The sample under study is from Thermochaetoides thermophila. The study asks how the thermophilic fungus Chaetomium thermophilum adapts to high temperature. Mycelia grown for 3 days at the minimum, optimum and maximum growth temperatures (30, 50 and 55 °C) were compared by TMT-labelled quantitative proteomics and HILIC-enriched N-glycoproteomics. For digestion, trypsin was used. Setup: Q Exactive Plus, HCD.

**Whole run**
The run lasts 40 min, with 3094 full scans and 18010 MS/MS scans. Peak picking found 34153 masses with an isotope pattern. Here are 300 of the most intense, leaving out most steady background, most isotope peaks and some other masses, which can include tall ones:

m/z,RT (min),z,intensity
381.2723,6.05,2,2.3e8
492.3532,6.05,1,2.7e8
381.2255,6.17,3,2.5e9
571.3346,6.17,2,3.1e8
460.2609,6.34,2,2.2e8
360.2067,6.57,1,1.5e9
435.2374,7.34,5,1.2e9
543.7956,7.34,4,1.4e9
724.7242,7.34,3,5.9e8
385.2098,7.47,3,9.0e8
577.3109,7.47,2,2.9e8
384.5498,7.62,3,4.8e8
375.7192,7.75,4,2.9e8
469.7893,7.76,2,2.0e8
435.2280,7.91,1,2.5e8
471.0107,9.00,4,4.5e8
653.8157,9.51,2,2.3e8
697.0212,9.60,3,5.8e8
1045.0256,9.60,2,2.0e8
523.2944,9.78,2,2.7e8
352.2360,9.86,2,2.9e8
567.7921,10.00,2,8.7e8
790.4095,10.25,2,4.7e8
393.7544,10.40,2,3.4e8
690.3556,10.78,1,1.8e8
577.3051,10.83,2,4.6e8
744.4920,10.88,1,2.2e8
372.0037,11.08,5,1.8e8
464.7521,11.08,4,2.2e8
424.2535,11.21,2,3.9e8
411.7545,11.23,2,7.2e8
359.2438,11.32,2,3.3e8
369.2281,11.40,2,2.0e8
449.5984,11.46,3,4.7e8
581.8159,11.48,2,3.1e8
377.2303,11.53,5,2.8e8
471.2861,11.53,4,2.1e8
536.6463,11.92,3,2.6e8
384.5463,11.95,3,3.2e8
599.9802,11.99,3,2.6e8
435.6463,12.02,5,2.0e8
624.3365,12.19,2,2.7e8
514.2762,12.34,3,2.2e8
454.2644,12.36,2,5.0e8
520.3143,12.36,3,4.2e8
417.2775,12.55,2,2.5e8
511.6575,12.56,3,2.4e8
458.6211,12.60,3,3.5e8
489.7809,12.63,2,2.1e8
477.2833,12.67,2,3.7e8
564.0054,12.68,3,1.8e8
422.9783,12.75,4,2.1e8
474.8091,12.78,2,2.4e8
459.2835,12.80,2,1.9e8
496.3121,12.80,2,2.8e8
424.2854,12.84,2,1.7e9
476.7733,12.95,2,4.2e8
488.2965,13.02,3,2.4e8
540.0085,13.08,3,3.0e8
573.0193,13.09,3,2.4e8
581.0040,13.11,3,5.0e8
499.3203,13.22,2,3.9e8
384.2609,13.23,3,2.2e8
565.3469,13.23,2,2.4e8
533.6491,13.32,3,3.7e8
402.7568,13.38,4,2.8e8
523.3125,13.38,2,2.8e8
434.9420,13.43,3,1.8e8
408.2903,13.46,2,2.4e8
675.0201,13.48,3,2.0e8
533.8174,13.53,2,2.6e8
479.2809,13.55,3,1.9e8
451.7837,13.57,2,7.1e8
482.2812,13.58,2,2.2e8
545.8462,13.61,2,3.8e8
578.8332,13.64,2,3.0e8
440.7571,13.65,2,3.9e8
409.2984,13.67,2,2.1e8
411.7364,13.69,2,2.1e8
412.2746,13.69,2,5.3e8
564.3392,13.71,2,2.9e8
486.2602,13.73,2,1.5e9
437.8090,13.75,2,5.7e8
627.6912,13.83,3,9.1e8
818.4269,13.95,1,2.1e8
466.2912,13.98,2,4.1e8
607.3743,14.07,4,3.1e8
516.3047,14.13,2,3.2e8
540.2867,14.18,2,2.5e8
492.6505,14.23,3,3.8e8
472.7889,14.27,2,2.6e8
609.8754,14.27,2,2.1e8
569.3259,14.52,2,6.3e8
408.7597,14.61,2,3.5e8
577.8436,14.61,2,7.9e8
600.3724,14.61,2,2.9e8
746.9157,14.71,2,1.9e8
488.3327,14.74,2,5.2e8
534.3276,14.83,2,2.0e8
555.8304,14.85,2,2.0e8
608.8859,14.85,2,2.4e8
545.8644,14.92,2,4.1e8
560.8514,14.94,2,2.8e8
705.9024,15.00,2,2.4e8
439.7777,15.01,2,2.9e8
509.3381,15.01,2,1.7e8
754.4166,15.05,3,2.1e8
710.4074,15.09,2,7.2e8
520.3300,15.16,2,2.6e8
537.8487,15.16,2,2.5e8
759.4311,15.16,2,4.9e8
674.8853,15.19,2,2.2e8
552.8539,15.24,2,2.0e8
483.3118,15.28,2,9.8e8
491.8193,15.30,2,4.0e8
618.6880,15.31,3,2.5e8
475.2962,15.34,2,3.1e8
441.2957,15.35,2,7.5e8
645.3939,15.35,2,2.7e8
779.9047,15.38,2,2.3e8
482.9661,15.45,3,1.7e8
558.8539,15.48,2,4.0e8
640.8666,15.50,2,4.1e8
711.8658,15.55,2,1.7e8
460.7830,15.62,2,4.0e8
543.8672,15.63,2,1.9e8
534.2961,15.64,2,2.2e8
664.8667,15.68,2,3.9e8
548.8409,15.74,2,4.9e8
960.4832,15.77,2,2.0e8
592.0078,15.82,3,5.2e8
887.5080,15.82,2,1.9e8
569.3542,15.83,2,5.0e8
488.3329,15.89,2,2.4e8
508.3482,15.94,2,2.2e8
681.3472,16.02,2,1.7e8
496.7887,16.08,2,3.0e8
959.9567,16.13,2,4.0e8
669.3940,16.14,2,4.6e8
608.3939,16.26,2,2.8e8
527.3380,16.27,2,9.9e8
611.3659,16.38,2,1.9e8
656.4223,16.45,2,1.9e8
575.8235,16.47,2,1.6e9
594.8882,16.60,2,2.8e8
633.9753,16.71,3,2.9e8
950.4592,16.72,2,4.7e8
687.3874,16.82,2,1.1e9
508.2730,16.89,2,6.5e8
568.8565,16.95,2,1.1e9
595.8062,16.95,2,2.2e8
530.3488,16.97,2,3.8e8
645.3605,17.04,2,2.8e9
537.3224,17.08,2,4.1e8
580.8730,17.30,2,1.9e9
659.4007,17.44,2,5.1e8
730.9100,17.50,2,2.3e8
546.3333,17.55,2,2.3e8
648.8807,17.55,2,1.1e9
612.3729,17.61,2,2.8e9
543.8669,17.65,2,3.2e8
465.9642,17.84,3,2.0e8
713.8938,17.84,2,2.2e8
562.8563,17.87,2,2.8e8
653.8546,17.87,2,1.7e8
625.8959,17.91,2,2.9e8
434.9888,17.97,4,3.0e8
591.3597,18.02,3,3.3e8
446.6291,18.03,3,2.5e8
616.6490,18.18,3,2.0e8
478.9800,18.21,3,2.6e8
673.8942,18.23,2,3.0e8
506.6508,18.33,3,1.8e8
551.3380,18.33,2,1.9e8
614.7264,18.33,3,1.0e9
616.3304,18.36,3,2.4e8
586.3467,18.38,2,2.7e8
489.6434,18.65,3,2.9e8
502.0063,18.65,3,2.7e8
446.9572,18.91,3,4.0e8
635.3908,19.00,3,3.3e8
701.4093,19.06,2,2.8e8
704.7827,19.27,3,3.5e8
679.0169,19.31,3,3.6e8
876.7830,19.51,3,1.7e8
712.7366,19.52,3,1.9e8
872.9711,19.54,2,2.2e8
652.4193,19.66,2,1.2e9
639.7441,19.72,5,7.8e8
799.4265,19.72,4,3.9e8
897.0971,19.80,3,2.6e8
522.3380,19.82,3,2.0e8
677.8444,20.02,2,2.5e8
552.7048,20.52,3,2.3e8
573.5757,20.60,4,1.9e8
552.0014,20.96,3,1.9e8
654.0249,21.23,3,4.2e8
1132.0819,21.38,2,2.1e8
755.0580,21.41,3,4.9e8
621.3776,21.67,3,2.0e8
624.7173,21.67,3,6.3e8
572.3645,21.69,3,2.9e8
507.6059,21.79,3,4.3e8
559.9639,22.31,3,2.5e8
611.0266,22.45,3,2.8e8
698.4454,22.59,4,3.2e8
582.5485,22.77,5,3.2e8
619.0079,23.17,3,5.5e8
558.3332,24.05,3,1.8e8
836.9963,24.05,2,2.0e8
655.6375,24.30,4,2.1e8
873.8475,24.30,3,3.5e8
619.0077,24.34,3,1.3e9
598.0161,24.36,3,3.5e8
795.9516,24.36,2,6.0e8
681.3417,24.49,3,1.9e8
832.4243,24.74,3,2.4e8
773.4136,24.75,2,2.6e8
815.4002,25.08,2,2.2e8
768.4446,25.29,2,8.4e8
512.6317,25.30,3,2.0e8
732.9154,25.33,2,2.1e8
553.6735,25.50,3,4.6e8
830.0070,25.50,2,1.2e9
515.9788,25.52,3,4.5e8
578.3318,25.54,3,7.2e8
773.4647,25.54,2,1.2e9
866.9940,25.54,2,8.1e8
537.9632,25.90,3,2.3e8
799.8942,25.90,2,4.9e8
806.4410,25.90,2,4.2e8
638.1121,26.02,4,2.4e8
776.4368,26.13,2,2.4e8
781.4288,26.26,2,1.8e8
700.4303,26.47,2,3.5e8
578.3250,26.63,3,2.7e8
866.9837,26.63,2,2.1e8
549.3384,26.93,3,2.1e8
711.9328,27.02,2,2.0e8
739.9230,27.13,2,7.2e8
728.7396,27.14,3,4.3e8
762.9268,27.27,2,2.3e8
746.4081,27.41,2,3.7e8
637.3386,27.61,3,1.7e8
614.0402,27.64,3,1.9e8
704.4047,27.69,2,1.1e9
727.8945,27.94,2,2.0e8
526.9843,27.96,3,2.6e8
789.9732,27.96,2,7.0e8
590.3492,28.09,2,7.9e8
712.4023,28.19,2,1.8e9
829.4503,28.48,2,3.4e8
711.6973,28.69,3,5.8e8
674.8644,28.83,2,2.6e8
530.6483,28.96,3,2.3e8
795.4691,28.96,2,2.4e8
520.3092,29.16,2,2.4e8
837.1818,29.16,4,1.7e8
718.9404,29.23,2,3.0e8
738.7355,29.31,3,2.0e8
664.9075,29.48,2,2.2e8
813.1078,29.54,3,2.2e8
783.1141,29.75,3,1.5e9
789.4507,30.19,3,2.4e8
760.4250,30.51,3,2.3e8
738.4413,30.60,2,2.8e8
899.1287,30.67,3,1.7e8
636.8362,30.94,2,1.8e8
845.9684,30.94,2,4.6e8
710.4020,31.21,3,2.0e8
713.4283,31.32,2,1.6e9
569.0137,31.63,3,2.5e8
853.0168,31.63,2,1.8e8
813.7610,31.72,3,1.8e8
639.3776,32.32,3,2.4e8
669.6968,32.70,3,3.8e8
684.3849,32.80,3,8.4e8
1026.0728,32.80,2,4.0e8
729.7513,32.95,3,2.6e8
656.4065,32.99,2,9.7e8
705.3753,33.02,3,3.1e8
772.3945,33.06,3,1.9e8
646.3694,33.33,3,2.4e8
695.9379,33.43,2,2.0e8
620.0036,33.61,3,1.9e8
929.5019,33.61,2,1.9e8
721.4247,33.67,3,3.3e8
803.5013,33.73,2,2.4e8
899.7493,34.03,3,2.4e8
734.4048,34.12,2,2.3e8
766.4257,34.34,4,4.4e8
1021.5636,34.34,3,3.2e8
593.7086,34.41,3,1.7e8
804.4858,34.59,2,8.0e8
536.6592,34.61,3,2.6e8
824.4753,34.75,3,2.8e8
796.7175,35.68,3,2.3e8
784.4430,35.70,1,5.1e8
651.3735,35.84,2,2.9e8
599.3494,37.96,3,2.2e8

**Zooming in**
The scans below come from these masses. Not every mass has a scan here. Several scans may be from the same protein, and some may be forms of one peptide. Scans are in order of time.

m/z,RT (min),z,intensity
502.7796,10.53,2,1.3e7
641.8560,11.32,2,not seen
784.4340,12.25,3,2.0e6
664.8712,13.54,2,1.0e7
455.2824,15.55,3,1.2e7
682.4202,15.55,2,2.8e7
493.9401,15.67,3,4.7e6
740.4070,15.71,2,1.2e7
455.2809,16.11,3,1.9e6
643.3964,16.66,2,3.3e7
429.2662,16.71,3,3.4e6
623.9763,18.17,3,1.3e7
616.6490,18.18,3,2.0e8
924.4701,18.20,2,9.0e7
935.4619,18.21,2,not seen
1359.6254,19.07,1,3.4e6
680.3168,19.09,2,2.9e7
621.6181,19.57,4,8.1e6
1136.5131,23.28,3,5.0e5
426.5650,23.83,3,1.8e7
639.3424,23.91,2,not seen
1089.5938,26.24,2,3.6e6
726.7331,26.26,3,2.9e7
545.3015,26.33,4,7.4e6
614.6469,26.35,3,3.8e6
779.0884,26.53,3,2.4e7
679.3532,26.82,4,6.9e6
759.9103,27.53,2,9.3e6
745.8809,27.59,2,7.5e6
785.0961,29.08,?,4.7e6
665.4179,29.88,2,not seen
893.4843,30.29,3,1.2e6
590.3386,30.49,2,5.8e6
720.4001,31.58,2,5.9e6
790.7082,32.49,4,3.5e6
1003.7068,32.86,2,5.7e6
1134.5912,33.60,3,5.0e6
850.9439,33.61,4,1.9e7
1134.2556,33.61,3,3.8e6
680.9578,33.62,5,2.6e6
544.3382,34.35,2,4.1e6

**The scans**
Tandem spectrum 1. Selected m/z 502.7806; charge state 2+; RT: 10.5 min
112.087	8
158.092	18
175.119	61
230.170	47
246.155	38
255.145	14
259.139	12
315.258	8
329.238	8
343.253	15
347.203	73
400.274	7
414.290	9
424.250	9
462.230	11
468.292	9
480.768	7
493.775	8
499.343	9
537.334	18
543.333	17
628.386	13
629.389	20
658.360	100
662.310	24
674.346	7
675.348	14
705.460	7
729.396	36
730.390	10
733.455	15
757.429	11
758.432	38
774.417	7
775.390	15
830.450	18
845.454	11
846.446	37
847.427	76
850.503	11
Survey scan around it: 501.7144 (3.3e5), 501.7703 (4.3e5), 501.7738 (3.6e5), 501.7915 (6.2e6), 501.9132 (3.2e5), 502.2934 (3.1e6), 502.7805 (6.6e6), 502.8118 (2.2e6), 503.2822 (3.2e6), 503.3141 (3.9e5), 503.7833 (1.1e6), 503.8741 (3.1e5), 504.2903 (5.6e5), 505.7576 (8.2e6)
Plausible peptides:
  (tmt)-LAEDATR, probability 0.99
Annotation: y1 = 175.12, y3 = 347.20, y4 = 462.23, y6 = 662.31, b1 = 343.25, b2 = 414.29, b3 = 543.33, b4 = 658.36, b5 = 729.40, b6 = 830.45, y1-NH3 = 158.09, y2-NH3 = 259.14, a1 = 315.26, precursor-H2O++ = 493.78, imm. R-NH3 = 112.09, tag ion = 230.17
Likely co-fragmented peptide: (tmt)-VAVEEAR/2 at m/z 501.79, with y2 = 246.16, b2 = 400.27, b3 = 499.34, b4 = 628.39, y6 = 674.35, b5 = 757.43

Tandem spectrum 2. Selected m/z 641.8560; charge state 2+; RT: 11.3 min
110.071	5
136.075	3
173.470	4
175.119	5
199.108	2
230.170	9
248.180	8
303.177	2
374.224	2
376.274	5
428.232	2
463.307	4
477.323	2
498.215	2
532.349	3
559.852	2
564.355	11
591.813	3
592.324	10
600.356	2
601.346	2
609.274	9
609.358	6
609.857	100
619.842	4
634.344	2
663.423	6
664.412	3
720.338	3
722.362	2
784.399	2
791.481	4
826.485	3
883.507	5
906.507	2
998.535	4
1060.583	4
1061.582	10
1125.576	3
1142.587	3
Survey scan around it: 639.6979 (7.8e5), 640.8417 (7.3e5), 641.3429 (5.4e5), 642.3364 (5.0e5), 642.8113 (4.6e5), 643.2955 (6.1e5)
Plausible peptides:
  (tmt)-M(ox)DSNLTK(tmt), probability 0.90
Annotation: y1 = 376.27, y2 = 477.32, y5 = 791.48, y6 = 906.51, b2-CH4SO = 428.23, precursor-CH4SO++ = 609.86, tag ion = 230.17

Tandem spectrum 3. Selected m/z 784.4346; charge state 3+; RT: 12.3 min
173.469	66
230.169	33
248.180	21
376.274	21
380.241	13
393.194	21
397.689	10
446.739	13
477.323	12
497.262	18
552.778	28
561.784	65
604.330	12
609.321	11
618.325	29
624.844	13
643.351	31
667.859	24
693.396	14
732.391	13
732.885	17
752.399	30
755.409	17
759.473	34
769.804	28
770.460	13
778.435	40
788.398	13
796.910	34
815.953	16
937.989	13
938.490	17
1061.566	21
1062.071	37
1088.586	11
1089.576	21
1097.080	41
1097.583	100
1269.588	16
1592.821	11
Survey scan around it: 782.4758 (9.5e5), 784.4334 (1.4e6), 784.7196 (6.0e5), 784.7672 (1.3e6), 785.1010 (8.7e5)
Plausible peptides: none found

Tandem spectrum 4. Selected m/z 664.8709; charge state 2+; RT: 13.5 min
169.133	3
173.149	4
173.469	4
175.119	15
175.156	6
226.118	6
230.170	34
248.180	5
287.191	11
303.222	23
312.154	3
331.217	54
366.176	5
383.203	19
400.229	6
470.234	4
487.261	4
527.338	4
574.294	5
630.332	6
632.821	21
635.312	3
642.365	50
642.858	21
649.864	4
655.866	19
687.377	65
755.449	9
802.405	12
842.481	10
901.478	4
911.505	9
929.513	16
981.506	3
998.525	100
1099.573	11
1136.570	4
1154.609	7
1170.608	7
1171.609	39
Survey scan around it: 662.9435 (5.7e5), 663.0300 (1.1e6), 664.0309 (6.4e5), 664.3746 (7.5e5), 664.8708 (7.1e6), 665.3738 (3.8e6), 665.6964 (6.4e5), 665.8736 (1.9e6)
Plausible peptides:
  (tmt)-TPVDISSPQR, probability 0.99
Annotation: y1 = 175.12, y3 = 400.23, y4 = 487.26, y5 = 574.29, y6 = 687.38, y7 = 802.41, y8 = 901.48, y9 = 998.53, b1 = 331.22, b3 = 527.34, b4 = 642.37, b5 = 755.45, b6 = 842.48, b7 = 929.51, y3-NH3 = 383.20, y4-NH3 = 470.23, y9-NH3 = 981.51, b7-H2O = 911.51, a1 = 303.22, precursor-H2O++ = 655.87, int PQ = 226.12, int PVD = 312.15, tag ion = 230.17

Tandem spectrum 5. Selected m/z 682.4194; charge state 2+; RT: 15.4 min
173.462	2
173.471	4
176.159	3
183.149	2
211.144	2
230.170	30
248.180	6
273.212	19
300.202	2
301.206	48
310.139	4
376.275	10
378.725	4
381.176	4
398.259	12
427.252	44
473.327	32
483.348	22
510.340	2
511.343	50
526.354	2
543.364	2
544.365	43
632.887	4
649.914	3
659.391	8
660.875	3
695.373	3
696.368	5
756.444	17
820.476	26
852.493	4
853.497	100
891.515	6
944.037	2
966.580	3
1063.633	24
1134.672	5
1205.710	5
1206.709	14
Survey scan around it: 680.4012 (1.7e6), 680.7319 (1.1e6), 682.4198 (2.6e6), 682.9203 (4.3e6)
Plausible peptides:
  (tmt)-APIPPDAPK(tmt), probability 0.99
Annotation: y1 = 376.28, y2 = 473.33, y3 = 544.37, y4 = 659.39, y5 = 756.44, y5++ = 378.73, y6 = 853.50, y6++ = 427.25, y7 = 966.58, y8 = 1063.63, b1 = 301.21, b2 = 398.26, b3 = 511.34, b6 = 820.48, b7 = 891.52, y3-H2O = 526.35, a1 = 273.21, a3 = 483.35, int PI-CO = 183.15, int PI = 211.14, int PPD = 310.14, int PPDA = 381.18, tag ion = 230.17

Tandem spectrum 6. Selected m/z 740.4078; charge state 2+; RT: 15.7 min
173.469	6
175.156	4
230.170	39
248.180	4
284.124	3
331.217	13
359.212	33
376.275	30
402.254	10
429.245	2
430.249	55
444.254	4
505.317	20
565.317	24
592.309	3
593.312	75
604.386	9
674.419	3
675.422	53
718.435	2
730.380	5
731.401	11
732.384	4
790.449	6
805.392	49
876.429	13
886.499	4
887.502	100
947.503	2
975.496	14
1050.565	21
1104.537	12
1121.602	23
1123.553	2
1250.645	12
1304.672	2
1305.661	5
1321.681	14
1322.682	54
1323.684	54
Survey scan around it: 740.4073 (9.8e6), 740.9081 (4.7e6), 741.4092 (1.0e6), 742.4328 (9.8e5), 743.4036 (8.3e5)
Plausible peptides:
  (tmt)-EAYPDAVEK(tmt), probability 0.99
Annotation: y1 = 376.28, y2 = 505.32, y3 = 604.39, y4 = 675.42, y5 = 790.45, y6 = 887.50, y6++ = 444.25, y7 = 1050.57, y8 = 1121.60, b1 = 359.21, b2 = 430.25, b3 = 593.31, b5 = 805.39, b6 = 876.43, b7 = 975.50, b8 = 1104.54, a1 = 331.22, a2 = 402.25, a3 = 565.32, a7 = 947.50, precursor-H2O++ = 731.40, int PDA = 284.12, tag ion = 230.17

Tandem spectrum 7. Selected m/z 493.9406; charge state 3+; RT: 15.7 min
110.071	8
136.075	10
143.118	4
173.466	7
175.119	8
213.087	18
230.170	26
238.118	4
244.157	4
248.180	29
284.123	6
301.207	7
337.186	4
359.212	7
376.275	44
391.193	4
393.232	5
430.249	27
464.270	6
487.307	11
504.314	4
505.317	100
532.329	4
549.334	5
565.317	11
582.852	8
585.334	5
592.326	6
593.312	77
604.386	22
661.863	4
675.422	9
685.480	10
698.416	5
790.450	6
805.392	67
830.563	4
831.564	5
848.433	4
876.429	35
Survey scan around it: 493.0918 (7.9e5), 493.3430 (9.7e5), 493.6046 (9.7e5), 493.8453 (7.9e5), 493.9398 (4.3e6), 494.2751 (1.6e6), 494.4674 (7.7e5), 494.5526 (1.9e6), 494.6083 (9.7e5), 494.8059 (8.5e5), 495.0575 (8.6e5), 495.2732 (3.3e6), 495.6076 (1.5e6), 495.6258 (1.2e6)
Same neutral mass as scan 6, in a different charge state and at about the same time. Shared peaks include scan 6's b3, b5, b6, y1, y2, y3, y4 and y5.
Plausible peptides:
  (tmt)-EAYPDAVEK(tmt), probability 0.99
Annotation: y1 = 376.28, y2 = 505.32, y3 = 604.39, y4 = 675.42, y5 = 790.45, b1 = 359.21, b2 = 430.25, b3 = 593.31, b5 = 805.39, b6 = 876.43, y2-H2O = 487.31, y2-H2O++ = 244.16, a3 = 565.32, a6 = 848.43, int PD = 213.09, int PDA = 284.12, imm. Y = 136.08, tag ion = 230.17

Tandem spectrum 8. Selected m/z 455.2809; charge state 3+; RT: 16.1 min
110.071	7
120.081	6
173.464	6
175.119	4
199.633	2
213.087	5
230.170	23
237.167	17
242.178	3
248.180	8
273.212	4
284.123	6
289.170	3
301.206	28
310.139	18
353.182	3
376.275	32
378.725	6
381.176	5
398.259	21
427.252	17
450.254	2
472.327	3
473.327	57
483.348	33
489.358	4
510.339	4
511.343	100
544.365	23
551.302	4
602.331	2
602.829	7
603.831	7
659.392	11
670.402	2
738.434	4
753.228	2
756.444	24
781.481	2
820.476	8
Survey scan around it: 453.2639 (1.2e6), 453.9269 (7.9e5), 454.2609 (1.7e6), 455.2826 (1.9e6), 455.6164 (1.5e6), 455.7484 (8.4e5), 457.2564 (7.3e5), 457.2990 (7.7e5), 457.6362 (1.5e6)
The same neutral mass as scan 5, at another charge. The peaks in common include that scan's b6, y1, y2, y3, y4, y5, y5++ and y6++.
Plausible peptides:
  (tmt)-APIPPDAPK(tmt), probability 0.99
Annotation: y1 = 376.28, y2 = 473.33, y2++ = 237.17, y3 = 544.37, y4 = 659.39, y5 = 756.44, y5++ = 378.73, y6++ = 427.25, b1 = 301.21, b2 = 398.26, b3 = 511.34, b6 = 820.48, y5-H2O = 738.43, a1 = 273.21, a3 = 483.35, int PD = 213.09, int PDA = 284.12, int PPD = 310.14, int PPDA = 381.18, tag ion = 230.17

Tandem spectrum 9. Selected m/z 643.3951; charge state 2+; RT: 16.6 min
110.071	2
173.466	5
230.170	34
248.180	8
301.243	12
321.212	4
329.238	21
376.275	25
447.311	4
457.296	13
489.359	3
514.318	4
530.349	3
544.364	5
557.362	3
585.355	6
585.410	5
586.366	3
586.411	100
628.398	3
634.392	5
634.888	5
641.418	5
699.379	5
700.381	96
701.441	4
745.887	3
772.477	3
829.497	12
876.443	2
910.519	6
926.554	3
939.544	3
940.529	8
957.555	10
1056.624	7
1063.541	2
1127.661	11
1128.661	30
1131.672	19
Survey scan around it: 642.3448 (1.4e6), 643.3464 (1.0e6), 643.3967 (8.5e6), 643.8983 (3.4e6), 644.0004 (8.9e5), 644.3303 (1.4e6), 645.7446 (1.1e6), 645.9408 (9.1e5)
Plausible peptides:
  (tmt)-VQGADPLK(tmt), probability 0.99
Annotation: y1 = 376.28, y2 = 489.36, y3 = 586.41, y4 = 701.44, y5 = 772.48, y6 = 829.50, y7 = 957.56, b1 = 329.24, b2 = 457.30, b3 = 514.32, b4 = 585.36, b5 = 700.38, b7 = 910.52, y7-H2O = 939.54, y7-NH3 = 940.53, a1 = 301.24, a4 = 557.36, precursor-H2O++ = 634.39, precursor-NH3++ = 634.89, tag ion = 230.17

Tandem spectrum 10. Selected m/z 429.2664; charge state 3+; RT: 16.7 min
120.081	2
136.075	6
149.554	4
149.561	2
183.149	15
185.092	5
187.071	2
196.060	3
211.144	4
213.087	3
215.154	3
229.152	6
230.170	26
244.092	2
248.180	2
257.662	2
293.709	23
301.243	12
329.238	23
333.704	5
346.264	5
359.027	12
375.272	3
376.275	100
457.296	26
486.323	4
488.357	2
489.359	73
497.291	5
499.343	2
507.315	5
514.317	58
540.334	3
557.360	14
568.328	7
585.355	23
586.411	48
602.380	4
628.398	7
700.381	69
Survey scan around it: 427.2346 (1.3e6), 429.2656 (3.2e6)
The same neutral mass as scan 9, at another charge and at about the same time. The peaks in common include that scan's b1, b2, b3, b4, b5, y1, y2 and y3.
Plausible peptides:
  (tmt)-VQGADPLK(tmt), probability 0.99
Annotation: y1 = 376.28, y2 = 489.36, y3 = 586.41, y3++ = 293.71, b1 = 329.24, b2 = 457.30, b3 = 514.32, b4 = 585.36, b5 = 700.38, b3-NH3 = 497.29, b4-NH3 = 568.33, a1 = 301.24, a3 = 486.32, a4 = 557.36, int PL-CO = 183.15, int DP-CO = 185.09, int AD = 187.07, int PL = 211.14, int DP = 213.09, int GAD = 244.09, tag ion = 230.17

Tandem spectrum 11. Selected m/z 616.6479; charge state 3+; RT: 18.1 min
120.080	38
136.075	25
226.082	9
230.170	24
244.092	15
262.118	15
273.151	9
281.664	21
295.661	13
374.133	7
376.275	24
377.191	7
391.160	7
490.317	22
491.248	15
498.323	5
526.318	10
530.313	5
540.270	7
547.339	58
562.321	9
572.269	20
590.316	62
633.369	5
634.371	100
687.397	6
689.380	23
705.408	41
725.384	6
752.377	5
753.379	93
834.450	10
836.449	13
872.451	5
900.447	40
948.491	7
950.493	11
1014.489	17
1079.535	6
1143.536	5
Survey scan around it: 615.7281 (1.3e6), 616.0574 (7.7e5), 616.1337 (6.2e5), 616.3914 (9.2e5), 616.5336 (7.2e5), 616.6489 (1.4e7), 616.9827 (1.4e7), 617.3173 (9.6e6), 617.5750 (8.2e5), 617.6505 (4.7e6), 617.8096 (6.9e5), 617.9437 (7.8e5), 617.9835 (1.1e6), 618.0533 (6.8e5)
Plausible peptides:
  (tmt)-M(ox)NVYFNEASGNK(tmt), probability 0.99
Annotation: y1 = 376.28, y2 = 490.32, y3 = 547.34, y4 = 634.37, y5 = 705.41, y6 = 834.45, y7 = 948.49, b2 = 491.25, b3 = 590.32, b4 = 753.38, b5 = 900.45, b6 = 1014.49, b7 = 1143.54, y3-NH3 = 530.31, y5-H2O = 687.40, b3-CH4SO = 526.32, b4-CH4SO = 689.38, b5-CH4SO = 836.45, b6-CH4SO = 950.49, b7-CH4SO = 1079.54, a3 = 562.32, a4 = 725.38, a5 = 872.45, int NE-H2O = 226.08, int NE = 244.09, int FN = 262.12, int FNE = 391.16, imm. F = 120.08, imm. Y = 136.08, tag ion = 230.17

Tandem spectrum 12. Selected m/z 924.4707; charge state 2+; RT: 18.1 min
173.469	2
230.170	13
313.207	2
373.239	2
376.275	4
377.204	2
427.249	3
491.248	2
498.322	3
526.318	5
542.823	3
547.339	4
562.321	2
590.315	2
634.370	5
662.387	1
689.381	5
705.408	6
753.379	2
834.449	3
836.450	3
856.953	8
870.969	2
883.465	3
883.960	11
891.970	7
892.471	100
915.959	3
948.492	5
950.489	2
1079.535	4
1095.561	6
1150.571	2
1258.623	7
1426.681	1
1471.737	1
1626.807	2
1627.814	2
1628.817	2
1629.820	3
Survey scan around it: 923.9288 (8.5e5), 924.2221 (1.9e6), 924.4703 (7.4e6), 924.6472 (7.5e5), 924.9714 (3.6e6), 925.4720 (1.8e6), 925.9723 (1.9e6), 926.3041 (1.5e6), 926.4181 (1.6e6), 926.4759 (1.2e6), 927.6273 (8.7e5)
The same neutral mass as scan 11, in a different charge state and at about the same time. The peaks in common include that scan's b3, b4, y1, y3, y4, y5, y6 and y7.
Plausible peptides:
  (tmt)-M(ox)NVYFNEASGNK(tmt), probability 0.99
Annotation: y1 = 376.28, y3 = 547.34, y4 = 634.37, y5 = 705.41, y6 = 834.45, y7 = 948.49, y8 = 1095.56, y9 = 1258.62, y11 = 1471.74, b1 = 377.20, b2 = 491.25, b3 = 590.32, b4 = 753.38, b2-CH4SO = 427.25, b3-CH4SO = 526.32, b4-CH4SO = 689.38, b5-CH4SO = 836.45, b6-CH4SO = 950.49, b7-CH4SO = 1079.54, b8-CH4SO = 1150.57, a3 = 562.32, precursor-CH4SO++ = 892.47, precursor-NH3++ = 915.96, tag ion = 230.17

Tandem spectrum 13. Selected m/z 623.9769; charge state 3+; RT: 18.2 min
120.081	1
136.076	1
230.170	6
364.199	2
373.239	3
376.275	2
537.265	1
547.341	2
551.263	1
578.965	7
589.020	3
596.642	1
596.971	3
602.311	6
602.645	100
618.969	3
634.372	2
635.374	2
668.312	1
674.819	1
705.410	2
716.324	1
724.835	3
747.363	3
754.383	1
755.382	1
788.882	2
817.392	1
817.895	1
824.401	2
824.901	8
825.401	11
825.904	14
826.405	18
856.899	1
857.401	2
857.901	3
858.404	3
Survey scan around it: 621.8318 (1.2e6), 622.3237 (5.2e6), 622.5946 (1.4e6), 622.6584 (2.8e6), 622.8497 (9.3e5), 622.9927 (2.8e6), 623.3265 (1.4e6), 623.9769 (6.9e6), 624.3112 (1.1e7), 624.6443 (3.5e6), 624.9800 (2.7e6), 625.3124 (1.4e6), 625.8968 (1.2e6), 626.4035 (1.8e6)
Plausible peptides:
  (tmt)-M(ox)NVYFNEASGNK(tmt) and a sodium ion in place of a proton (+21.982 Da), position not fixed by the fragments, probability 0.40
Annotation: y1 = 376.28, y3 = 547.34, y4 = 634.37, y5 = 705.41, y11++ = 747.36, precursor-CH4SO+++ = 602.65, imm. F = 120.08, imm. Y = 136.08, tag ion = 230.17

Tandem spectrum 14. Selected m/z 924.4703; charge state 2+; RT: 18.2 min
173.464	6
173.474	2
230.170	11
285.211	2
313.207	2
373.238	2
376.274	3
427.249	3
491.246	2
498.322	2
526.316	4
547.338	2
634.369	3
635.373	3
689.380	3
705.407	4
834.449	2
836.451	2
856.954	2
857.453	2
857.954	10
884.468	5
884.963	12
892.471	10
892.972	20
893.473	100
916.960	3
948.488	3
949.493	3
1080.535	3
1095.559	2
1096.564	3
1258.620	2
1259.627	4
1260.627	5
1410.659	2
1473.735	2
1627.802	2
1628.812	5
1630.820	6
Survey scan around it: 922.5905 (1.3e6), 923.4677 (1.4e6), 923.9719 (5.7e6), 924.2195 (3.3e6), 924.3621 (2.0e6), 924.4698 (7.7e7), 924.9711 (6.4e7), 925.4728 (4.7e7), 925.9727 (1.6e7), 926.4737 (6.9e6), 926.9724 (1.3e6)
Same precursor as scan 12 and at about the same time. Recurring here: that scan's y1, y3, y4, y5, y6, y7, y8 and y9.
Plausible peptides:
  (tmt)-M(ox)NVYFNEASGNK(tmt), probability 0.90
Annotation: y1 = 376.27, y3 = 547.34, y4 = 634.37, y5 = 705.41, y6 = 834.45, y7 = 948.49, y8 = 1095.56, y9 = 1258.62, b2 = 491.25, b2-CH4SO = 427.25, b3-CH4SO = 526.32, b4-CH4SO = 689.38, b5-CH4SO = 836.45, precursor-CH4SO++ = 892.47, tag ion = 230.17, precursor-CH4SO++ isotope = 892.97, y7 isotope = 949.49

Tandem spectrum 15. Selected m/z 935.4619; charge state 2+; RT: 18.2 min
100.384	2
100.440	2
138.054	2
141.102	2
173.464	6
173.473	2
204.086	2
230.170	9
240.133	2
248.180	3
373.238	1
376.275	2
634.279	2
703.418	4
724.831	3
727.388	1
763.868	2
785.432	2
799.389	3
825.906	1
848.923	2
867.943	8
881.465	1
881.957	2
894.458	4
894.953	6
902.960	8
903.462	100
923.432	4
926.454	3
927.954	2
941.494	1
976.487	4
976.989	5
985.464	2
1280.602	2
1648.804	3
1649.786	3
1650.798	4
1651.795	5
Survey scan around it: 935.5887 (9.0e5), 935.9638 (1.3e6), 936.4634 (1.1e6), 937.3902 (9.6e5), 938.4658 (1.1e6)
Plausible peptides:
  (tmt)-M(ox)NVYFNEASGNK(tmt) with a sodium ion in place of a proton (+21.982 Da) (unlocalised), probability 0.35
Annotation: y1 = 376.28, y9 = 1280.60, precursor-CH4SO++ = 903.46, precursor-H2O++ = 926.45, tag ion = 230.17

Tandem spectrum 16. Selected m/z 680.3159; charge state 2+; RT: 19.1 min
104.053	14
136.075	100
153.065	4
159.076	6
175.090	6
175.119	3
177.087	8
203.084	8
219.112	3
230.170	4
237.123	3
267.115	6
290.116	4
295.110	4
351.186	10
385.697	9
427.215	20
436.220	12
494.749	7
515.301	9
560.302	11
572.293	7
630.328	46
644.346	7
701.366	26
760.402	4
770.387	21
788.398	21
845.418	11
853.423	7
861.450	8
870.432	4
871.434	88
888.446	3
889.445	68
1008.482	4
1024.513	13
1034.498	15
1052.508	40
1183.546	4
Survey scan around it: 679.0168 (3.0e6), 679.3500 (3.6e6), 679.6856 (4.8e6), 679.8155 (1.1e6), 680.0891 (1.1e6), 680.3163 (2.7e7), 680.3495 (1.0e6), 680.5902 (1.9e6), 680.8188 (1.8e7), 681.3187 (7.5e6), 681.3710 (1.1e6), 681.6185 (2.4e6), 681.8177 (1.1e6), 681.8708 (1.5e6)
Plausible peptides:
  (tmt)-EGVDASTYMAS, probability 0.99
Annotation: y2 = 177.09, b3 = 515.30, b4 = 630.33, b5 = 701.37, b6 = 788.40, b7 = 889.45, b8 = 1052.51, b9 = 1183.55, y2-H2O = 159.08, y3-H2O = 290.12, b6-H2O = 770.39, b7-H2O = 871.43, b8-H2O = 1034.50, a6 = 760.40, a7 = 861.45, a8 = 1024.51, int MA-CO = 175.09, int MA = 203.08, int YM-CO = 267.12, int YM = 295.11, imm. M = 104.05, imm. Y = 136.08, tag ion = 230.17

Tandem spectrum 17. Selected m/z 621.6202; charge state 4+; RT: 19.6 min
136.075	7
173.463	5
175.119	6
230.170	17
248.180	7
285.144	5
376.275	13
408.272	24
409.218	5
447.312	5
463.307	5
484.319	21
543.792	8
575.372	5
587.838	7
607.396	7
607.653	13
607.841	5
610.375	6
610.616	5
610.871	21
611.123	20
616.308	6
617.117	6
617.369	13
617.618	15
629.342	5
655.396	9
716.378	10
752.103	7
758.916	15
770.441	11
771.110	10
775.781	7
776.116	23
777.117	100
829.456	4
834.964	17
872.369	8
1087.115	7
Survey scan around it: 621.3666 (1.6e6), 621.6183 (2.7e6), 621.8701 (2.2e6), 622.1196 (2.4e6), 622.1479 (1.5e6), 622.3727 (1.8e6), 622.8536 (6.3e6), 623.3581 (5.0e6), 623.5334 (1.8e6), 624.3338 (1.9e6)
Plausible peptides:
  (tmt)-K(tmt)LDETEGGLDK(tmt)FSK(tmt), probability 0.99
Annotation: y1 = 376.28, y2 = 463.31, y3 = 610.38, y4++ = 484.32, y8++ = 655.40, y10++ = 770.44, y11++ = 834.96, b3++ = 408.27, b6++ = 587.84, b10++ = 758.92, b7-NH3++ = 607.84, precursor-H2O++++ = 617.12, tag ion = 230.17, precursor-H2O++++ isotope = 617.37, precursor-H2O++++ 2nd isotope = 617.62

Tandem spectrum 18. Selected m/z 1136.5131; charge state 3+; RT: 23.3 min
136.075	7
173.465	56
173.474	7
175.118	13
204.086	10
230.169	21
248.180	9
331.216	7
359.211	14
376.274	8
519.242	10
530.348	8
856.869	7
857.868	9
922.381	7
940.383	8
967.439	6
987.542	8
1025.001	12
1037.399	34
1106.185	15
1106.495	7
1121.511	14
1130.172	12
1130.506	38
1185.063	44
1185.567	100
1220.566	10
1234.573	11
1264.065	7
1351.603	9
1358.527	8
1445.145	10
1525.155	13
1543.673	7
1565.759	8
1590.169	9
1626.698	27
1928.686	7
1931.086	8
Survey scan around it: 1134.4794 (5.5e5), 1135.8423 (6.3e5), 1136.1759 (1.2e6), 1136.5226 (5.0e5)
Plausible peptides:
  (tmt)-EC(cam)WC(cam)GN(deam)SYAPTREPNTTLASVANC(cam)NFR at M+2, probability 0.90
Annotation: y1 = 175.12, y8 = 967.44, y21++ = 1185.06, b1 = 359.21, b2 = 519.24, b5 = 922.38, b6 = 1037.40, b9 = 1358.53, b12++ = 856.87, a1 = 331.22, precursor-NH3+++ = 1130.17, imm. Y = 136.08, tag ion = 230.17, precursor-NH3+++ isotope = 1130.51, y21++ isotope = 1185.57

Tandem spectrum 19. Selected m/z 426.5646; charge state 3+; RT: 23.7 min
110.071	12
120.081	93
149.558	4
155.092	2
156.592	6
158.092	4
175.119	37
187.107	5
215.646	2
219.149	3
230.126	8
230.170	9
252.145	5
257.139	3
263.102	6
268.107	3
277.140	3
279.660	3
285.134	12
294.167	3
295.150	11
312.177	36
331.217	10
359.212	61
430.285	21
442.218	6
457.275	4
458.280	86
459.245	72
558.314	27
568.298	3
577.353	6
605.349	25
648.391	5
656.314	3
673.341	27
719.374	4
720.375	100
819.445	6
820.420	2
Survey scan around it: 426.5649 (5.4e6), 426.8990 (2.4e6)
Plausible peptides:
  (tmt)-EVFDVFHR, probability 0.99
Annotation: y1 = 175.12, y2 = 312.18, y2++ = 156.59, y3 = 459.25, y3++ = 230.13, y4 = 558.31, y4++ = 279.66, y5 = 673.34, b1 = 359.21, b2 = 458.28, b3 = 605.35, b4 = 720.38, b5 = 819.45, y1-NH3 = 158.09, y2-H2O = 294.17, y2-NH3 = 295.15, y3-NH3 = 442.22, y5-NH3 = 656.31, a1 = 331.22, a2 = 430.29, a3 = 577.35, int FH-CO = 257.14, int FD = 263.10, int FH = 285.13, imm. H = 110.07, imm. F = 120.08, tag ion = 230.17

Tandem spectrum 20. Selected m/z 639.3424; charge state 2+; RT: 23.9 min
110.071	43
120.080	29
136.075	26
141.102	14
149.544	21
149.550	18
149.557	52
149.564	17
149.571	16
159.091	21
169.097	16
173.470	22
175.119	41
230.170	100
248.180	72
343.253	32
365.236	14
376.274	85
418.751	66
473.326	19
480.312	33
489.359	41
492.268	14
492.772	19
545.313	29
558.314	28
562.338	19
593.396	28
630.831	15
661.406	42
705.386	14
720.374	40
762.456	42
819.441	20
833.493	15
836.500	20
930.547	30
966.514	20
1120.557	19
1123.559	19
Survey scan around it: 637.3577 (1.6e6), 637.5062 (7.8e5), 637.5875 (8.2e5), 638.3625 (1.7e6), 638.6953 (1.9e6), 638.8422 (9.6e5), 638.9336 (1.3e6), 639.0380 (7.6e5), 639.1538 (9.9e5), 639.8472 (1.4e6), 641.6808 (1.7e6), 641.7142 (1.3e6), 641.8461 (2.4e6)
The same neutral mass as scan 19, at another charge and at about the same time. The peaks in common include scan 19's b4, b5, y1 and y4.
Plausible peptides:
  (tmt)-EVFDVFHR, probability 0.95
Annotation: y1 = 175.12, y4 = 558.31, b4 = 720.37, b5 = 819.44, b6 = 966.51, precursor-NH3++ = 630.83, imm. H = 110.07, imm. F = 120.08, tag ion = 230.17

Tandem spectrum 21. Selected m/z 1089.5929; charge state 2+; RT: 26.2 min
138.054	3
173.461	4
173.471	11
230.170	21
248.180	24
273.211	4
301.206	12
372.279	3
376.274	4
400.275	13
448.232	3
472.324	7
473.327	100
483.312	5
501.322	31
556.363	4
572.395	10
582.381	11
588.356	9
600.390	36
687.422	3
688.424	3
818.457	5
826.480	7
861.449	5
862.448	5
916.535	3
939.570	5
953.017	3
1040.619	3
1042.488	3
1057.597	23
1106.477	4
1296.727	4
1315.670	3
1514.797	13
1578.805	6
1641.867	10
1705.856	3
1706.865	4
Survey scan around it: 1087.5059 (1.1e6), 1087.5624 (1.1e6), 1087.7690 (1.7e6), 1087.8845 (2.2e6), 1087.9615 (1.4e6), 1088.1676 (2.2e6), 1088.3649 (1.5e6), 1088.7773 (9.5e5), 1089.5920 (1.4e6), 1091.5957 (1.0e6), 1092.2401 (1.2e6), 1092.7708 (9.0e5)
Plausible peptides:
  (tmt)-AVTVPELTQQM(ox)FDPK(tmt), probability 0.99
Annotation: y1 = 376.27, y2 = 473.33, y3 = 588.36, y11 = 1578.81, b1 = 301.21, b2 = 400.28, b3 = 501.32, b4 = 600.39, b6 = 826.48, b7 = 939.57, b8 = 1040.62, b10 = 1296.73, b13 = 1705.86, y5-CH4SO = 818.46, y11-CH4SO = 1514.80, b3-H2O = 483.31, b4-H2O = 582.38, b13-CH4SO = 1641.87, a1 = 273.21, a2 = 372.28, a4 = 572.40, precursor-CH4SO++ = 1057.60, tag ion = 230.17, b13 isotope = 1706.87

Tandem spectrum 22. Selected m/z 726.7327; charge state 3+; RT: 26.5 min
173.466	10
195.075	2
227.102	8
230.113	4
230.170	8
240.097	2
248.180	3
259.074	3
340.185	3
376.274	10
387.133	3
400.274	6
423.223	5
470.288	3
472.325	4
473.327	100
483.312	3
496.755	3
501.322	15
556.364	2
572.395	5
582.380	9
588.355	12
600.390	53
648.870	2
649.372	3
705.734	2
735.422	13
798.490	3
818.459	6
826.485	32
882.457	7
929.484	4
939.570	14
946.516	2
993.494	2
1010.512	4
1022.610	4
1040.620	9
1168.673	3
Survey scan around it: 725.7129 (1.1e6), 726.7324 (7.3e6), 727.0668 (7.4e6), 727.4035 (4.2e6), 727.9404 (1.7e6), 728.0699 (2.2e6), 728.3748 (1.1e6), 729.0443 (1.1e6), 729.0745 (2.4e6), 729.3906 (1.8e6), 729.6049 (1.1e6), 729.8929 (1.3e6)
The same neutral mass as scan 21, at another charge and at about the same time. Shared peaks include scan 21's b3, b4, b6, b7, b8, y1, y2 and y3.
Plausible peptides:
  (tmt)-AVTVPELTQQM(ox)FDPK(tmt), probability 0.99
Annotation: y1 = 376.27, y2 = 473.33, y3 = 588.36, y4 = 735.42, y5 = 882.46, y6 = 1010.51, b2 = 400.27, b3 = 501.32, b4 = 600.39, b6 = 826.49, b7 = 939.57, b8 = 1040.62, b9 = 1168.67, y5-CH4SO = 818.46, y6-CH4SO = 946.52, y6-NH3 = 993.49, y6-H2O++ = 496.76, b3-H2O = 483.31, b4-H2O = 582.38, b8-H2O = 1022.61, a4 = 572.40, a6 = 798.49, int PE = 227.10, int TQ = 230.11, int PEL = 340.19, tag ion = 230.17

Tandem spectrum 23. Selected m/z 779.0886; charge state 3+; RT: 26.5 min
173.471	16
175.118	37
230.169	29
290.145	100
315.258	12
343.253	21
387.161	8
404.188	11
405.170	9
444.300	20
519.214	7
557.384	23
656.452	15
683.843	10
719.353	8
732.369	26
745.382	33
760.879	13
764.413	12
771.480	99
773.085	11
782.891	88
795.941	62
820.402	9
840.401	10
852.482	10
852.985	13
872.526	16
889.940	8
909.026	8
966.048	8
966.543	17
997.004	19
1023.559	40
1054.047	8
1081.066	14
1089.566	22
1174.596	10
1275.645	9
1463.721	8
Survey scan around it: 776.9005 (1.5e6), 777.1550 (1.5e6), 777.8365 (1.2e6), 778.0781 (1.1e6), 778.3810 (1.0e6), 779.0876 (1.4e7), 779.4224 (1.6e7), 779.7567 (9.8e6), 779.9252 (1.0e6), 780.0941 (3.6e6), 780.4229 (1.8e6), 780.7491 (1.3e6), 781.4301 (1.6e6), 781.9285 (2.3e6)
Plausible peptides: none found

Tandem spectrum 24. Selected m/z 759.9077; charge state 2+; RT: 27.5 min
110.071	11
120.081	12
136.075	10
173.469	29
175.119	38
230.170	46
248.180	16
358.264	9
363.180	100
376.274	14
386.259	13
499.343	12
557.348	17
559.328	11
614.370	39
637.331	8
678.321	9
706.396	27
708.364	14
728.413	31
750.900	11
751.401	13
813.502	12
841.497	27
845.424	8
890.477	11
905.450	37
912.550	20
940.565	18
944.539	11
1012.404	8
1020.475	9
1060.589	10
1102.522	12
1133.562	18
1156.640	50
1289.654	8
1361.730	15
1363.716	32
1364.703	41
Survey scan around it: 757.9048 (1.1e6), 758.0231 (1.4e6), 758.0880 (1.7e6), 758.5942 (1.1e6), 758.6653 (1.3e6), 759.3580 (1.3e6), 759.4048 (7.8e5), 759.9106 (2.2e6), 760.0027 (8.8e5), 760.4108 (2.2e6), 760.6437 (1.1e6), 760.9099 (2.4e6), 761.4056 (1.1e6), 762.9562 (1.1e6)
Plausible peptides:
  (tmt)-GVLDNIVTDGMR, probability 0.99
Annotation: y1 = 175.12, y3 = 363.18, y6 = 678.32, y8 = 905.45, y9 = 1020.48, y10 = 1133.56, b2 = 386.26, b3 = 499.34, b4 = 614.37, b5 = 728.41, b6 = 841.50, b7 = 940.57, b9 = 1156.64, a2 = 358.26, a6 = 813.50, precursor-H2O++ = 750.90, precursor-NH3++ = 751.40, tag ion = 230.17
Likely co-fragmented peptide: (tmt)-EVTFPSLGLGEAHAGEYLR/3 at m/z 759.07, with b3 = 559.33, y5 = 637.33, b4 = 706.40, y6 = 708.36, y7 = 845.42, b6 = 890.48, b8 = 1060.59, y10 = 1102.52

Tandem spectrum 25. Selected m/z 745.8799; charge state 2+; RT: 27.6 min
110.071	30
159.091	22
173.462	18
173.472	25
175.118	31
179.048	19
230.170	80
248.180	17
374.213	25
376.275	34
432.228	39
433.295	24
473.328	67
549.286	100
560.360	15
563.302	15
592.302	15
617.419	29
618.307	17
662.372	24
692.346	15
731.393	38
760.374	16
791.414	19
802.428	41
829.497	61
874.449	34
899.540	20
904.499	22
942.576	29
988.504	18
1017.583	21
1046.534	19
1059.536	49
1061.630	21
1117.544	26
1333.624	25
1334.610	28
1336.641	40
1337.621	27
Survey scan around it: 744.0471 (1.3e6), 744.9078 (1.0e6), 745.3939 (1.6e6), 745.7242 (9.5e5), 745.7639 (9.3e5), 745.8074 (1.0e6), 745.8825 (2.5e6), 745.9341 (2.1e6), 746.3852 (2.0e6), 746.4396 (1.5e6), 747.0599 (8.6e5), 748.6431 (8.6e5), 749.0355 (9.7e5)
Plausible peptides:
  (tmt)-SDWLAWEAQR, probability 0.99
Annotation: y1 = 175.12, y3 = 374.21, y6 = 760.37, y8 = 1059.54, b2 = 432.23, b3 = 618.31, b4 = 731.39, b5 = 802.43, b6 = 988.50, b7 = 1117.54, imm. W = 159.09, tag ion = 230.17

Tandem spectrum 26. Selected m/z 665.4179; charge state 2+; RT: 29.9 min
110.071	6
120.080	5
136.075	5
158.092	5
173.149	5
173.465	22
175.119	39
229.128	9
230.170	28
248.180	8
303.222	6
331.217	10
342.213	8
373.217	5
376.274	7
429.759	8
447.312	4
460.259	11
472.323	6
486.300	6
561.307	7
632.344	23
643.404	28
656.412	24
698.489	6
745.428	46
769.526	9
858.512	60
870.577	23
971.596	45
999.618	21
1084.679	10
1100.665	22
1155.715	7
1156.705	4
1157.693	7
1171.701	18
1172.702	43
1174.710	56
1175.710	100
Plausible peptides:
  (tmt)-TETALLLLAR, probability 0.99
Annotation: y1 = 175.12, y4 = 472.32, y6 = 698.49, y7 = 769.53, y8 = 870.58, y9 = 999.62, b1 = 331.22, b2 = 460.26, b3 = 561.31, b4 = 632.34, b5 = 745.43, b6 = 858.51, b7 = 971.60, b8 = 1084.68, b9 = 1155.72, y1-NH3 = 158.09, y2-NH3 = 229.13, y3-NH3 = 342.21, a1 = 303.22, precursor-H2O++ = 656.41, tag ion = 230.17

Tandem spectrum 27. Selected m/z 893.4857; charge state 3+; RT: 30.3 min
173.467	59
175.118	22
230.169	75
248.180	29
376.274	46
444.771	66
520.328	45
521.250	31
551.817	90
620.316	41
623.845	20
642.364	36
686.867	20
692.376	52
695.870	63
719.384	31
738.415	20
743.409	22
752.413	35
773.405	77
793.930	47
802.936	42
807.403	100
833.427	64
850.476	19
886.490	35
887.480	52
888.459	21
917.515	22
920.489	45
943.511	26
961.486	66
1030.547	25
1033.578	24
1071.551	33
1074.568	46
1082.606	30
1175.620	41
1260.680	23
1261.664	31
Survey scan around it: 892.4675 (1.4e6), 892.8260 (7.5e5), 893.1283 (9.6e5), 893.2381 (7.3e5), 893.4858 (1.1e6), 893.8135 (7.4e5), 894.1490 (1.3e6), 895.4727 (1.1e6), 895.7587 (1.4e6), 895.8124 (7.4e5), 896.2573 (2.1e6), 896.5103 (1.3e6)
Plausible peptides:
  (tmt)-K(tmt)WDVDGSGSLTLQNVVSGMAR, probability 0.90
Annotation: y1 = 175.12, y5 = 521.25, y6 = 620.32, y7 = 719.38, y8 = 833.43, y9 = 961.49, y10 = 1074.57, y11 = 1175.62, b3++ = 444.77, b5++ = 551.82, b7++ = 623.85, b9++ = 695.87, b10++ = 752.41, b11++ = 802.94, b9-H2O++ = 686.87, b10-H2O++ = 743.41, b11-H2O++ = 793.93, b12-H2O++ = 850.48, precursor-H2O+++ = 887.48, tag ion = 230.17

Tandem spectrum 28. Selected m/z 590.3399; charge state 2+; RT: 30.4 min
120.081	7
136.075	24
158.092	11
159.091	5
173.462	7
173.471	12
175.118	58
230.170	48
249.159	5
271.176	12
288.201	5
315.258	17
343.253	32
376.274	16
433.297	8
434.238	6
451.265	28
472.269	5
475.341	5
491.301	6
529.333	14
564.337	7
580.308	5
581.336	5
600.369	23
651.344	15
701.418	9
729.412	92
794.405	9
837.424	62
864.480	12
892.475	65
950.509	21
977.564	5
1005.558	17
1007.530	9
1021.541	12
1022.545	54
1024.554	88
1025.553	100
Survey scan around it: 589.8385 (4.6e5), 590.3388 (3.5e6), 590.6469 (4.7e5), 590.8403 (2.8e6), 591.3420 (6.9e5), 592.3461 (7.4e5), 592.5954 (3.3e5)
Plausible peptides:
  (tmt)-LWAEYLR, probability 0.99
Annotation: y1 = 175.12, y2 = 288.20, y3 = 451.27, y4 = 580.31, y5 = 651.34, y6 = 837.42, b1 = 343.25, b2 = 529.33, b3 = 600.37, b4 = 729.41, b5 = 892.48, b6 = 1005.56, y1-NH3 = 158.09, y2-NH3 = 271.18, y3-NH3 = 434.24, a1 = 315.26, a4 = 701.42, a5 = 864.48, a6 = 977.56, precursor-H2O++ = 581.34, imm. Y = 136.08, imm. W = 159.09, tag ion = 230.17

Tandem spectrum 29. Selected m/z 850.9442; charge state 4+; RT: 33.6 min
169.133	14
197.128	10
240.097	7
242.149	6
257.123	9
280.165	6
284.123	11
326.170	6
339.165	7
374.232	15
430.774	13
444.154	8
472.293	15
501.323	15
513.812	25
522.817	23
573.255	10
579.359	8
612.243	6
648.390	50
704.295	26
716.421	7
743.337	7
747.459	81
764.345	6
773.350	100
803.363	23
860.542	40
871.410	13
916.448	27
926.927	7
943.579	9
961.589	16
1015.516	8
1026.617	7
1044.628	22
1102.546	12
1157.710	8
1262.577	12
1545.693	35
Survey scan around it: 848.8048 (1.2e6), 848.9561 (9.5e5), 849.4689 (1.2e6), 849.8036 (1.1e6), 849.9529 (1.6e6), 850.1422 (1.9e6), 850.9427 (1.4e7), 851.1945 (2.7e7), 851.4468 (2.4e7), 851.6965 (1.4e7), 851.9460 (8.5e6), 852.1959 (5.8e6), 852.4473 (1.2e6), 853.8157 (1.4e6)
Plausible peptides:
  (tmt)-TAVFVLTTLQQVEPVPGEC(cam)SVLVMC(cam)HTR, probability 0.99
Annotation: y4 = 573.26, y5 = 704.30, y6 = 803.36, y7 = 916.45, y8 = 1015.52, y9 = 1102.55, y10 = 1262.58, y13 = 1545.69, y13++ = 773.35, y15++ = 871.41, b3 = 501.32, b4 = 648.39, b5 = 747.46, b6 = 860.54, b7 = 961.59, y13-H2O++ = 764.35, y16-H2O++ = 926.93, b7-H2O = 943.58, b8-H2O = 1044.63, b9-H2O = 1157.71, int PV-CO = 169.13, int PV = 197.13, int LQ = 242.15, int QQ = 257.12, int PGE = 284.12, int VEP = 326.17, int PGEC(cam) = 444.15

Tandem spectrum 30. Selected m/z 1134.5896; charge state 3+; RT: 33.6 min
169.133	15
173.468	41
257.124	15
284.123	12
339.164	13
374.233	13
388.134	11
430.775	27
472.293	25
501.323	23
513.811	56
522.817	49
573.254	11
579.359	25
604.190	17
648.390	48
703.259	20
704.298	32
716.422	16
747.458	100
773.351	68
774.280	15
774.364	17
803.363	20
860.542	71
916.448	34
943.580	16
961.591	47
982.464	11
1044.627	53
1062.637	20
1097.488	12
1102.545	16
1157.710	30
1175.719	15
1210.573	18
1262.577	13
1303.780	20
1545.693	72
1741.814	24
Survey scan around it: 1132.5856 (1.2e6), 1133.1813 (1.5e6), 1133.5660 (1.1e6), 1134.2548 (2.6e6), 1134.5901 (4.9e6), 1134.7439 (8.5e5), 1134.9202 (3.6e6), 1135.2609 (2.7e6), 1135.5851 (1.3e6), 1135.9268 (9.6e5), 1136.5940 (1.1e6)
Plausible peptides:
  (tmt)-TAVFVLTTLQQVEPVPGEC(cam)SVLVMC(cam)HTR at M+1, probability 0.99
Annotation: y4 = 573.25, y5 = 704.30, y6 = 803.36, y7 = 916.45, y9 = 1102.55, y10 = 1262.58, y13 = 1545.69, y13++ = 773.35, y15 = 1741.81, b3 = 501.32, b4 = 648.39, b5 = 747.46, b6 = 860.54, b7 = 961.59, b8 = 1062.64, b9 = 1175.72, b10 = 1303.78, b7-H2O = 943.58, b8-H2O = 1044.63, b9-H2O = 1157.71, int QQ = 257.12, int PGE = 284.12

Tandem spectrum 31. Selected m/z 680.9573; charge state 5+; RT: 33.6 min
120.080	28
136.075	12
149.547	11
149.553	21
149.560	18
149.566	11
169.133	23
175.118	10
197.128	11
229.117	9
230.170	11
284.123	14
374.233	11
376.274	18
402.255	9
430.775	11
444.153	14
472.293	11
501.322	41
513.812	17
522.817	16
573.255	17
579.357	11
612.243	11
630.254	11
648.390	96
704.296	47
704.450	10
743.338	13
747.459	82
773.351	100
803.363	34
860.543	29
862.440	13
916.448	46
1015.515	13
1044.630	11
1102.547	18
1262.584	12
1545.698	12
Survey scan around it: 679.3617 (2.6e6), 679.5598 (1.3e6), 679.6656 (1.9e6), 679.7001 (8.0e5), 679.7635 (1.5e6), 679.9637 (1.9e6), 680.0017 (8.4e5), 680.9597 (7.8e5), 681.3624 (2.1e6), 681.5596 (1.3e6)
Same neutral mass as scan 29, in a different charge state and at about the same time. Shared peaks include scan 29's y5, y6, y7, y8, y9, y10, y13 and y13++.
Plausible peptides:
  (tmt)-TAVFVLTTLQQVEPVPGEC(cam)SVLVMC(cam)HTR, probability 0.99
Annotation: y1 = 175.12, y4 = 573.26, y5 = 704.30, y6 = 803.36, y7 = 916.45, y8 = 1015.52, y9 = 1102.55, y10 = 1262.58, y13 = 1545.70, y13++ = 773.35, b2 = 402.26, b3 = 501.32, b4 = 648.39, b5 = 747.46, b6 = 860.54, b8-H2O = 1044.63, int PV-CO = 169.13, int PV = 197.13, int VE = 229.12, int PGE = 284.12, int PGEC(cam) = 444.15, int PGEC(cam)SV = 630.25, imm. F = 120.08, tag ion = 230.17

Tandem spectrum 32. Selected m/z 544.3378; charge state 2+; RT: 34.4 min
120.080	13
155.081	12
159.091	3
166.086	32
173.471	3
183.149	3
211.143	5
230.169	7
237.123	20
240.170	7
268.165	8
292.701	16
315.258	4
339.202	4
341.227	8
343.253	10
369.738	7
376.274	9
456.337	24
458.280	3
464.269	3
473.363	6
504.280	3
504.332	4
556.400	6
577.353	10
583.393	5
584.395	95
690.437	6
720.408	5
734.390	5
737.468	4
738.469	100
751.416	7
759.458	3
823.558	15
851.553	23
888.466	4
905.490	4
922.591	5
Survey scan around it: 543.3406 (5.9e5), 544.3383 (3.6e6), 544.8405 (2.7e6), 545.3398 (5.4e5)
Plausible peptides:
  (tmt)-ILQPGLAF, probability 0.99
Annotation: y1 = 166.09, y2 = 237.12, y5 = 504.28, b1 = 343.25, b2 = 456.34, b3 = 584.40, b5 = 738.47, b6 = 851.55, b7 = 922.59, a1 = 315.26, a3 = 556.40, a6 = 823.56, int PG = 155.08, int PGL = 268.17, int LQP = 339.20, imm. F = 120.08, tag ion = 230.17

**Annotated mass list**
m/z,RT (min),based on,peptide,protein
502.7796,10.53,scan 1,(tmt)-LAEDATR,Uncharacterized protein (G0S1Z9)
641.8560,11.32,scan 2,(tmt)-M(ox)DSNLTK(tmt),Methyltransferase-like protein (G0SCT5)
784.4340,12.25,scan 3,unlabelled,-
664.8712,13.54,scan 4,(tmt)-TPVDISSPQR,Uncharacterized protein (G0S1Z9)
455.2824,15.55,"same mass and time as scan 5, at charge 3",(tmt)-APIPPDAPK(tmt),Methyltransferase-like protein (G0SCT5)
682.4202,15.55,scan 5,(tmt)-APIPPDAPK(tmt),Methyltransferase-like protein (G0SCT5)
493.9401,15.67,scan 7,(tmt)-EAYPDAVEK(tmt),Uncharacterized protein (G0S1Z9)
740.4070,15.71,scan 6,(tmt)-EAYPDAVEK(tmt),Uncharacterized protein (G0S1Z9)
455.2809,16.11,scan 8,(tmt)-APIPPDAPK(tmt),Methyltransferase-like protein (G0SCT5)
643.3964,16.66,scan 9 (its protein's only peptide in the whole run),(tmt)-VQGADPLK(tmt),Putative thioredoxin protein (G0SHR8) (rests on one peptide)
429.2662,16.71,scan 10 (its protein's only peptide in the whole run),(tmt)-VQGADPLK(tmt),Putative thioredoxin protein (G0SHR8) (rests on one peptide)
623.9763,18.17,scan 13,(tmt)-M(ox)NVYFNEASGNK(tmt) with a sodium ion in place of a proton (+21.982 Da) (unlocalised) (only a guess),"Tubulin beta chain (G0SA54), if the peptide is right"
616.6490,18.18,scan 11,(tmt)-M(ox)NVYFNEASGNK(tmt),Tubulin beta chain (G0SA54)
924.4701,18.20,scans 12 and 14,(tmt)-M(ox)NVYFNEASGNK(tmt),Tubulin beta chain (G0SA54)
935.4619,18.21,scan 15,"(tmt)-M(ox)NVYFNEASGNK(tmt), carrying a sodium ion in place of a proton (+21.982 Da) at an undetermined site (only a guess)","Tubulin beta chain (G0SA54), if the peptide is right"
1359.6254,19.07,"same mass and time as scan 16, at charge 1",(tmt)-EGVDASTYMAS,ATP-dependent RNA helicase SUB2 (G0S189)
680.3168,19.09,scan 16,(tmt)-EGVDASTYMAS,ATP-dependent RNA helicase SUB2 (G0S189)
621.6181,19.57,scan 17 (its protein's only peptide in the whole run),(tmt)-K(tmt)LDETEGGLDK(tmt)FSK(tmt),"1,4-alpha-glucan-branching enzyme (G0RYC8) (rests on one peptide)"
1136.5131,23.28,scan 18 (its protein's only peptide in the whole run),(tmt)-EC(cam)WC(cam)GN(deam)SYAPTREPNTTLASVANC(cam)NFR at M+2,WSC domain-containing protein (G0S7P0) (rests on one peptide)
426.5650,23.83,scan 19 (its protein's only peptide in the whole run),(tmt)-EVFDVFHR,Putative RNA-binding protein (G0S271) (rests on one peptide)
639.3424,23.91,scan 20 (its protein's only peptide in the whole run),(tmt)-EVFDVFHR,Putative RNA-binding protein (G0S271) (rests on one peptide)
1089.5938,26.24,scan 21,(tmt)-AVTVPELTQQM(ox)FDPK(tmt),Tubulin beta chain (G0SA54)
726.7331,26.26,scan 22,(tmt)-AVTVPELTQQM(ox)FDPK(tmt),Tubulin beta chain (G0SA54)
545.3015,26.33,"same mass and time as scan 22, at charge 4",(tmt)-AVTVPELTQQM(ox)FDPK(tmt),Tubulin beta chain (G0SA54)
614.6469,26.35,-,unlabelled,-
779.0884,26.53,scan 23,unlabelled,-
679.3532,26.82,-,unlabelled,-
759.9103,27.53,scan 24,(tmt)-GVLDNIVTDGMR,GTPase-activating protein gyp2-like protein (G0RZW8)
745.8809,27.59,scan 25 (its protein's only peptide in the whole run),(tmt)-SDWLAWEAQR,ER membrane protein complex subunit 4 (G0S4A5) (rests on one peptide)
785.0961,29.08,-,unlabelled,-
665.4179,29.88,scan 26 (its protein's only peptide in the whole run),(tmt)-TETALLLLAR,Calcium-transporting ATPase (G0SAN4) (rests on one peptide)
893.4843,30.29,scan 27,(tmt)-K(tmt)WDVDGSGSLTLQNVVSGMAR,GTPase-activating protein gyp2-like protein (G0RZW8)
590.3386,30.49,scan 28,(tmt)-LWAEYLR,GTPase-activating protein gyp2-like protein (G0RZW8)
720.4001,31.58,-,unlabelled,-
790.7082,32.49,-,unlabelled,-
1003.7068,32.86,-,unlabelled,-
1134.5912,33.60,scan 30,(tmt)-TAVFVLTTLQQVEPVPGEC(cam)SVLVMC(cam)HTR at M+1,ATP-dependent RNA helicase SUB2 (G0S189)
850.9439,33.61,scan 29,(tmt)-TAVFVLTTLQQVEPVPGEC(cam)SVLVMC(cam)HTR,ATP-dependent RNA helicase SUB2 (G0S189)
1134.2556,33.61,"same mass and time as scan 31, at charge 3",(tmt)-TAVFVLTTLQQVEPVPGEC(cam)SVLVMC(cam)HTR,ATP-dependent RNA helicase SUB2 (G0S189)
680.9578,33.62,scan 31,(tmt)-TAVFVLTTLQQVEPVPGEC(cam)SVLVMC(cam)HTR,ATP-dependent RNA helicase SUB2 (G0S189)
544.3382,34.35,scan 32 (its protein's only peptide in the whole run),(tmt)-ILQPGLAF,Prohibitin-like protein (G0SAB8) (rests on one peptide)

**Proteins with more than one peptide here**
- Scans 1, 4, 6 and 7: 3 peptides of Uncharacterized protein (CTHT_0015440, G0S1Z9, Chaetomium thermophilum). These scans cover residues 236-245, 459-467 and 909-915 of its 1003 residues.
- Scans 2, 5 and 8: 2 peptides of Methyltransferase-like protein (CTHT_0058360, G0SCT5, Chaetomium thermophilum). These scans cover residues 68-76 and 210-216 of its 301 residues.
- Scans 11, 12, 14, 21 and 22: 2 peptides of Tubulin beta chain (CTHT_0041050, G0SA54, Chaetomium thermophilum). These scans cover residues 47-58 and 283-297 of its 447 residues. Scans 13 and 15 may belong here too.
- Scans 16, 29, 30 and 31: 2 peptides of ATP-dependent RNA helicase SUB2 (CTHT_0012740, G0S189, Chaetomium thermophilum). These scans cover residues 101-128 and 424-434 of its 434 residues.
- Scans 24, 27 and 28: 3 peptides of GTPase-activating protein gyp2-like protein (CTHT_0007900, G0RZW8, Chaetomium thermophilum). These scans cover residues 255-261, 716-736 and 1030-1041 of its 1159 residues.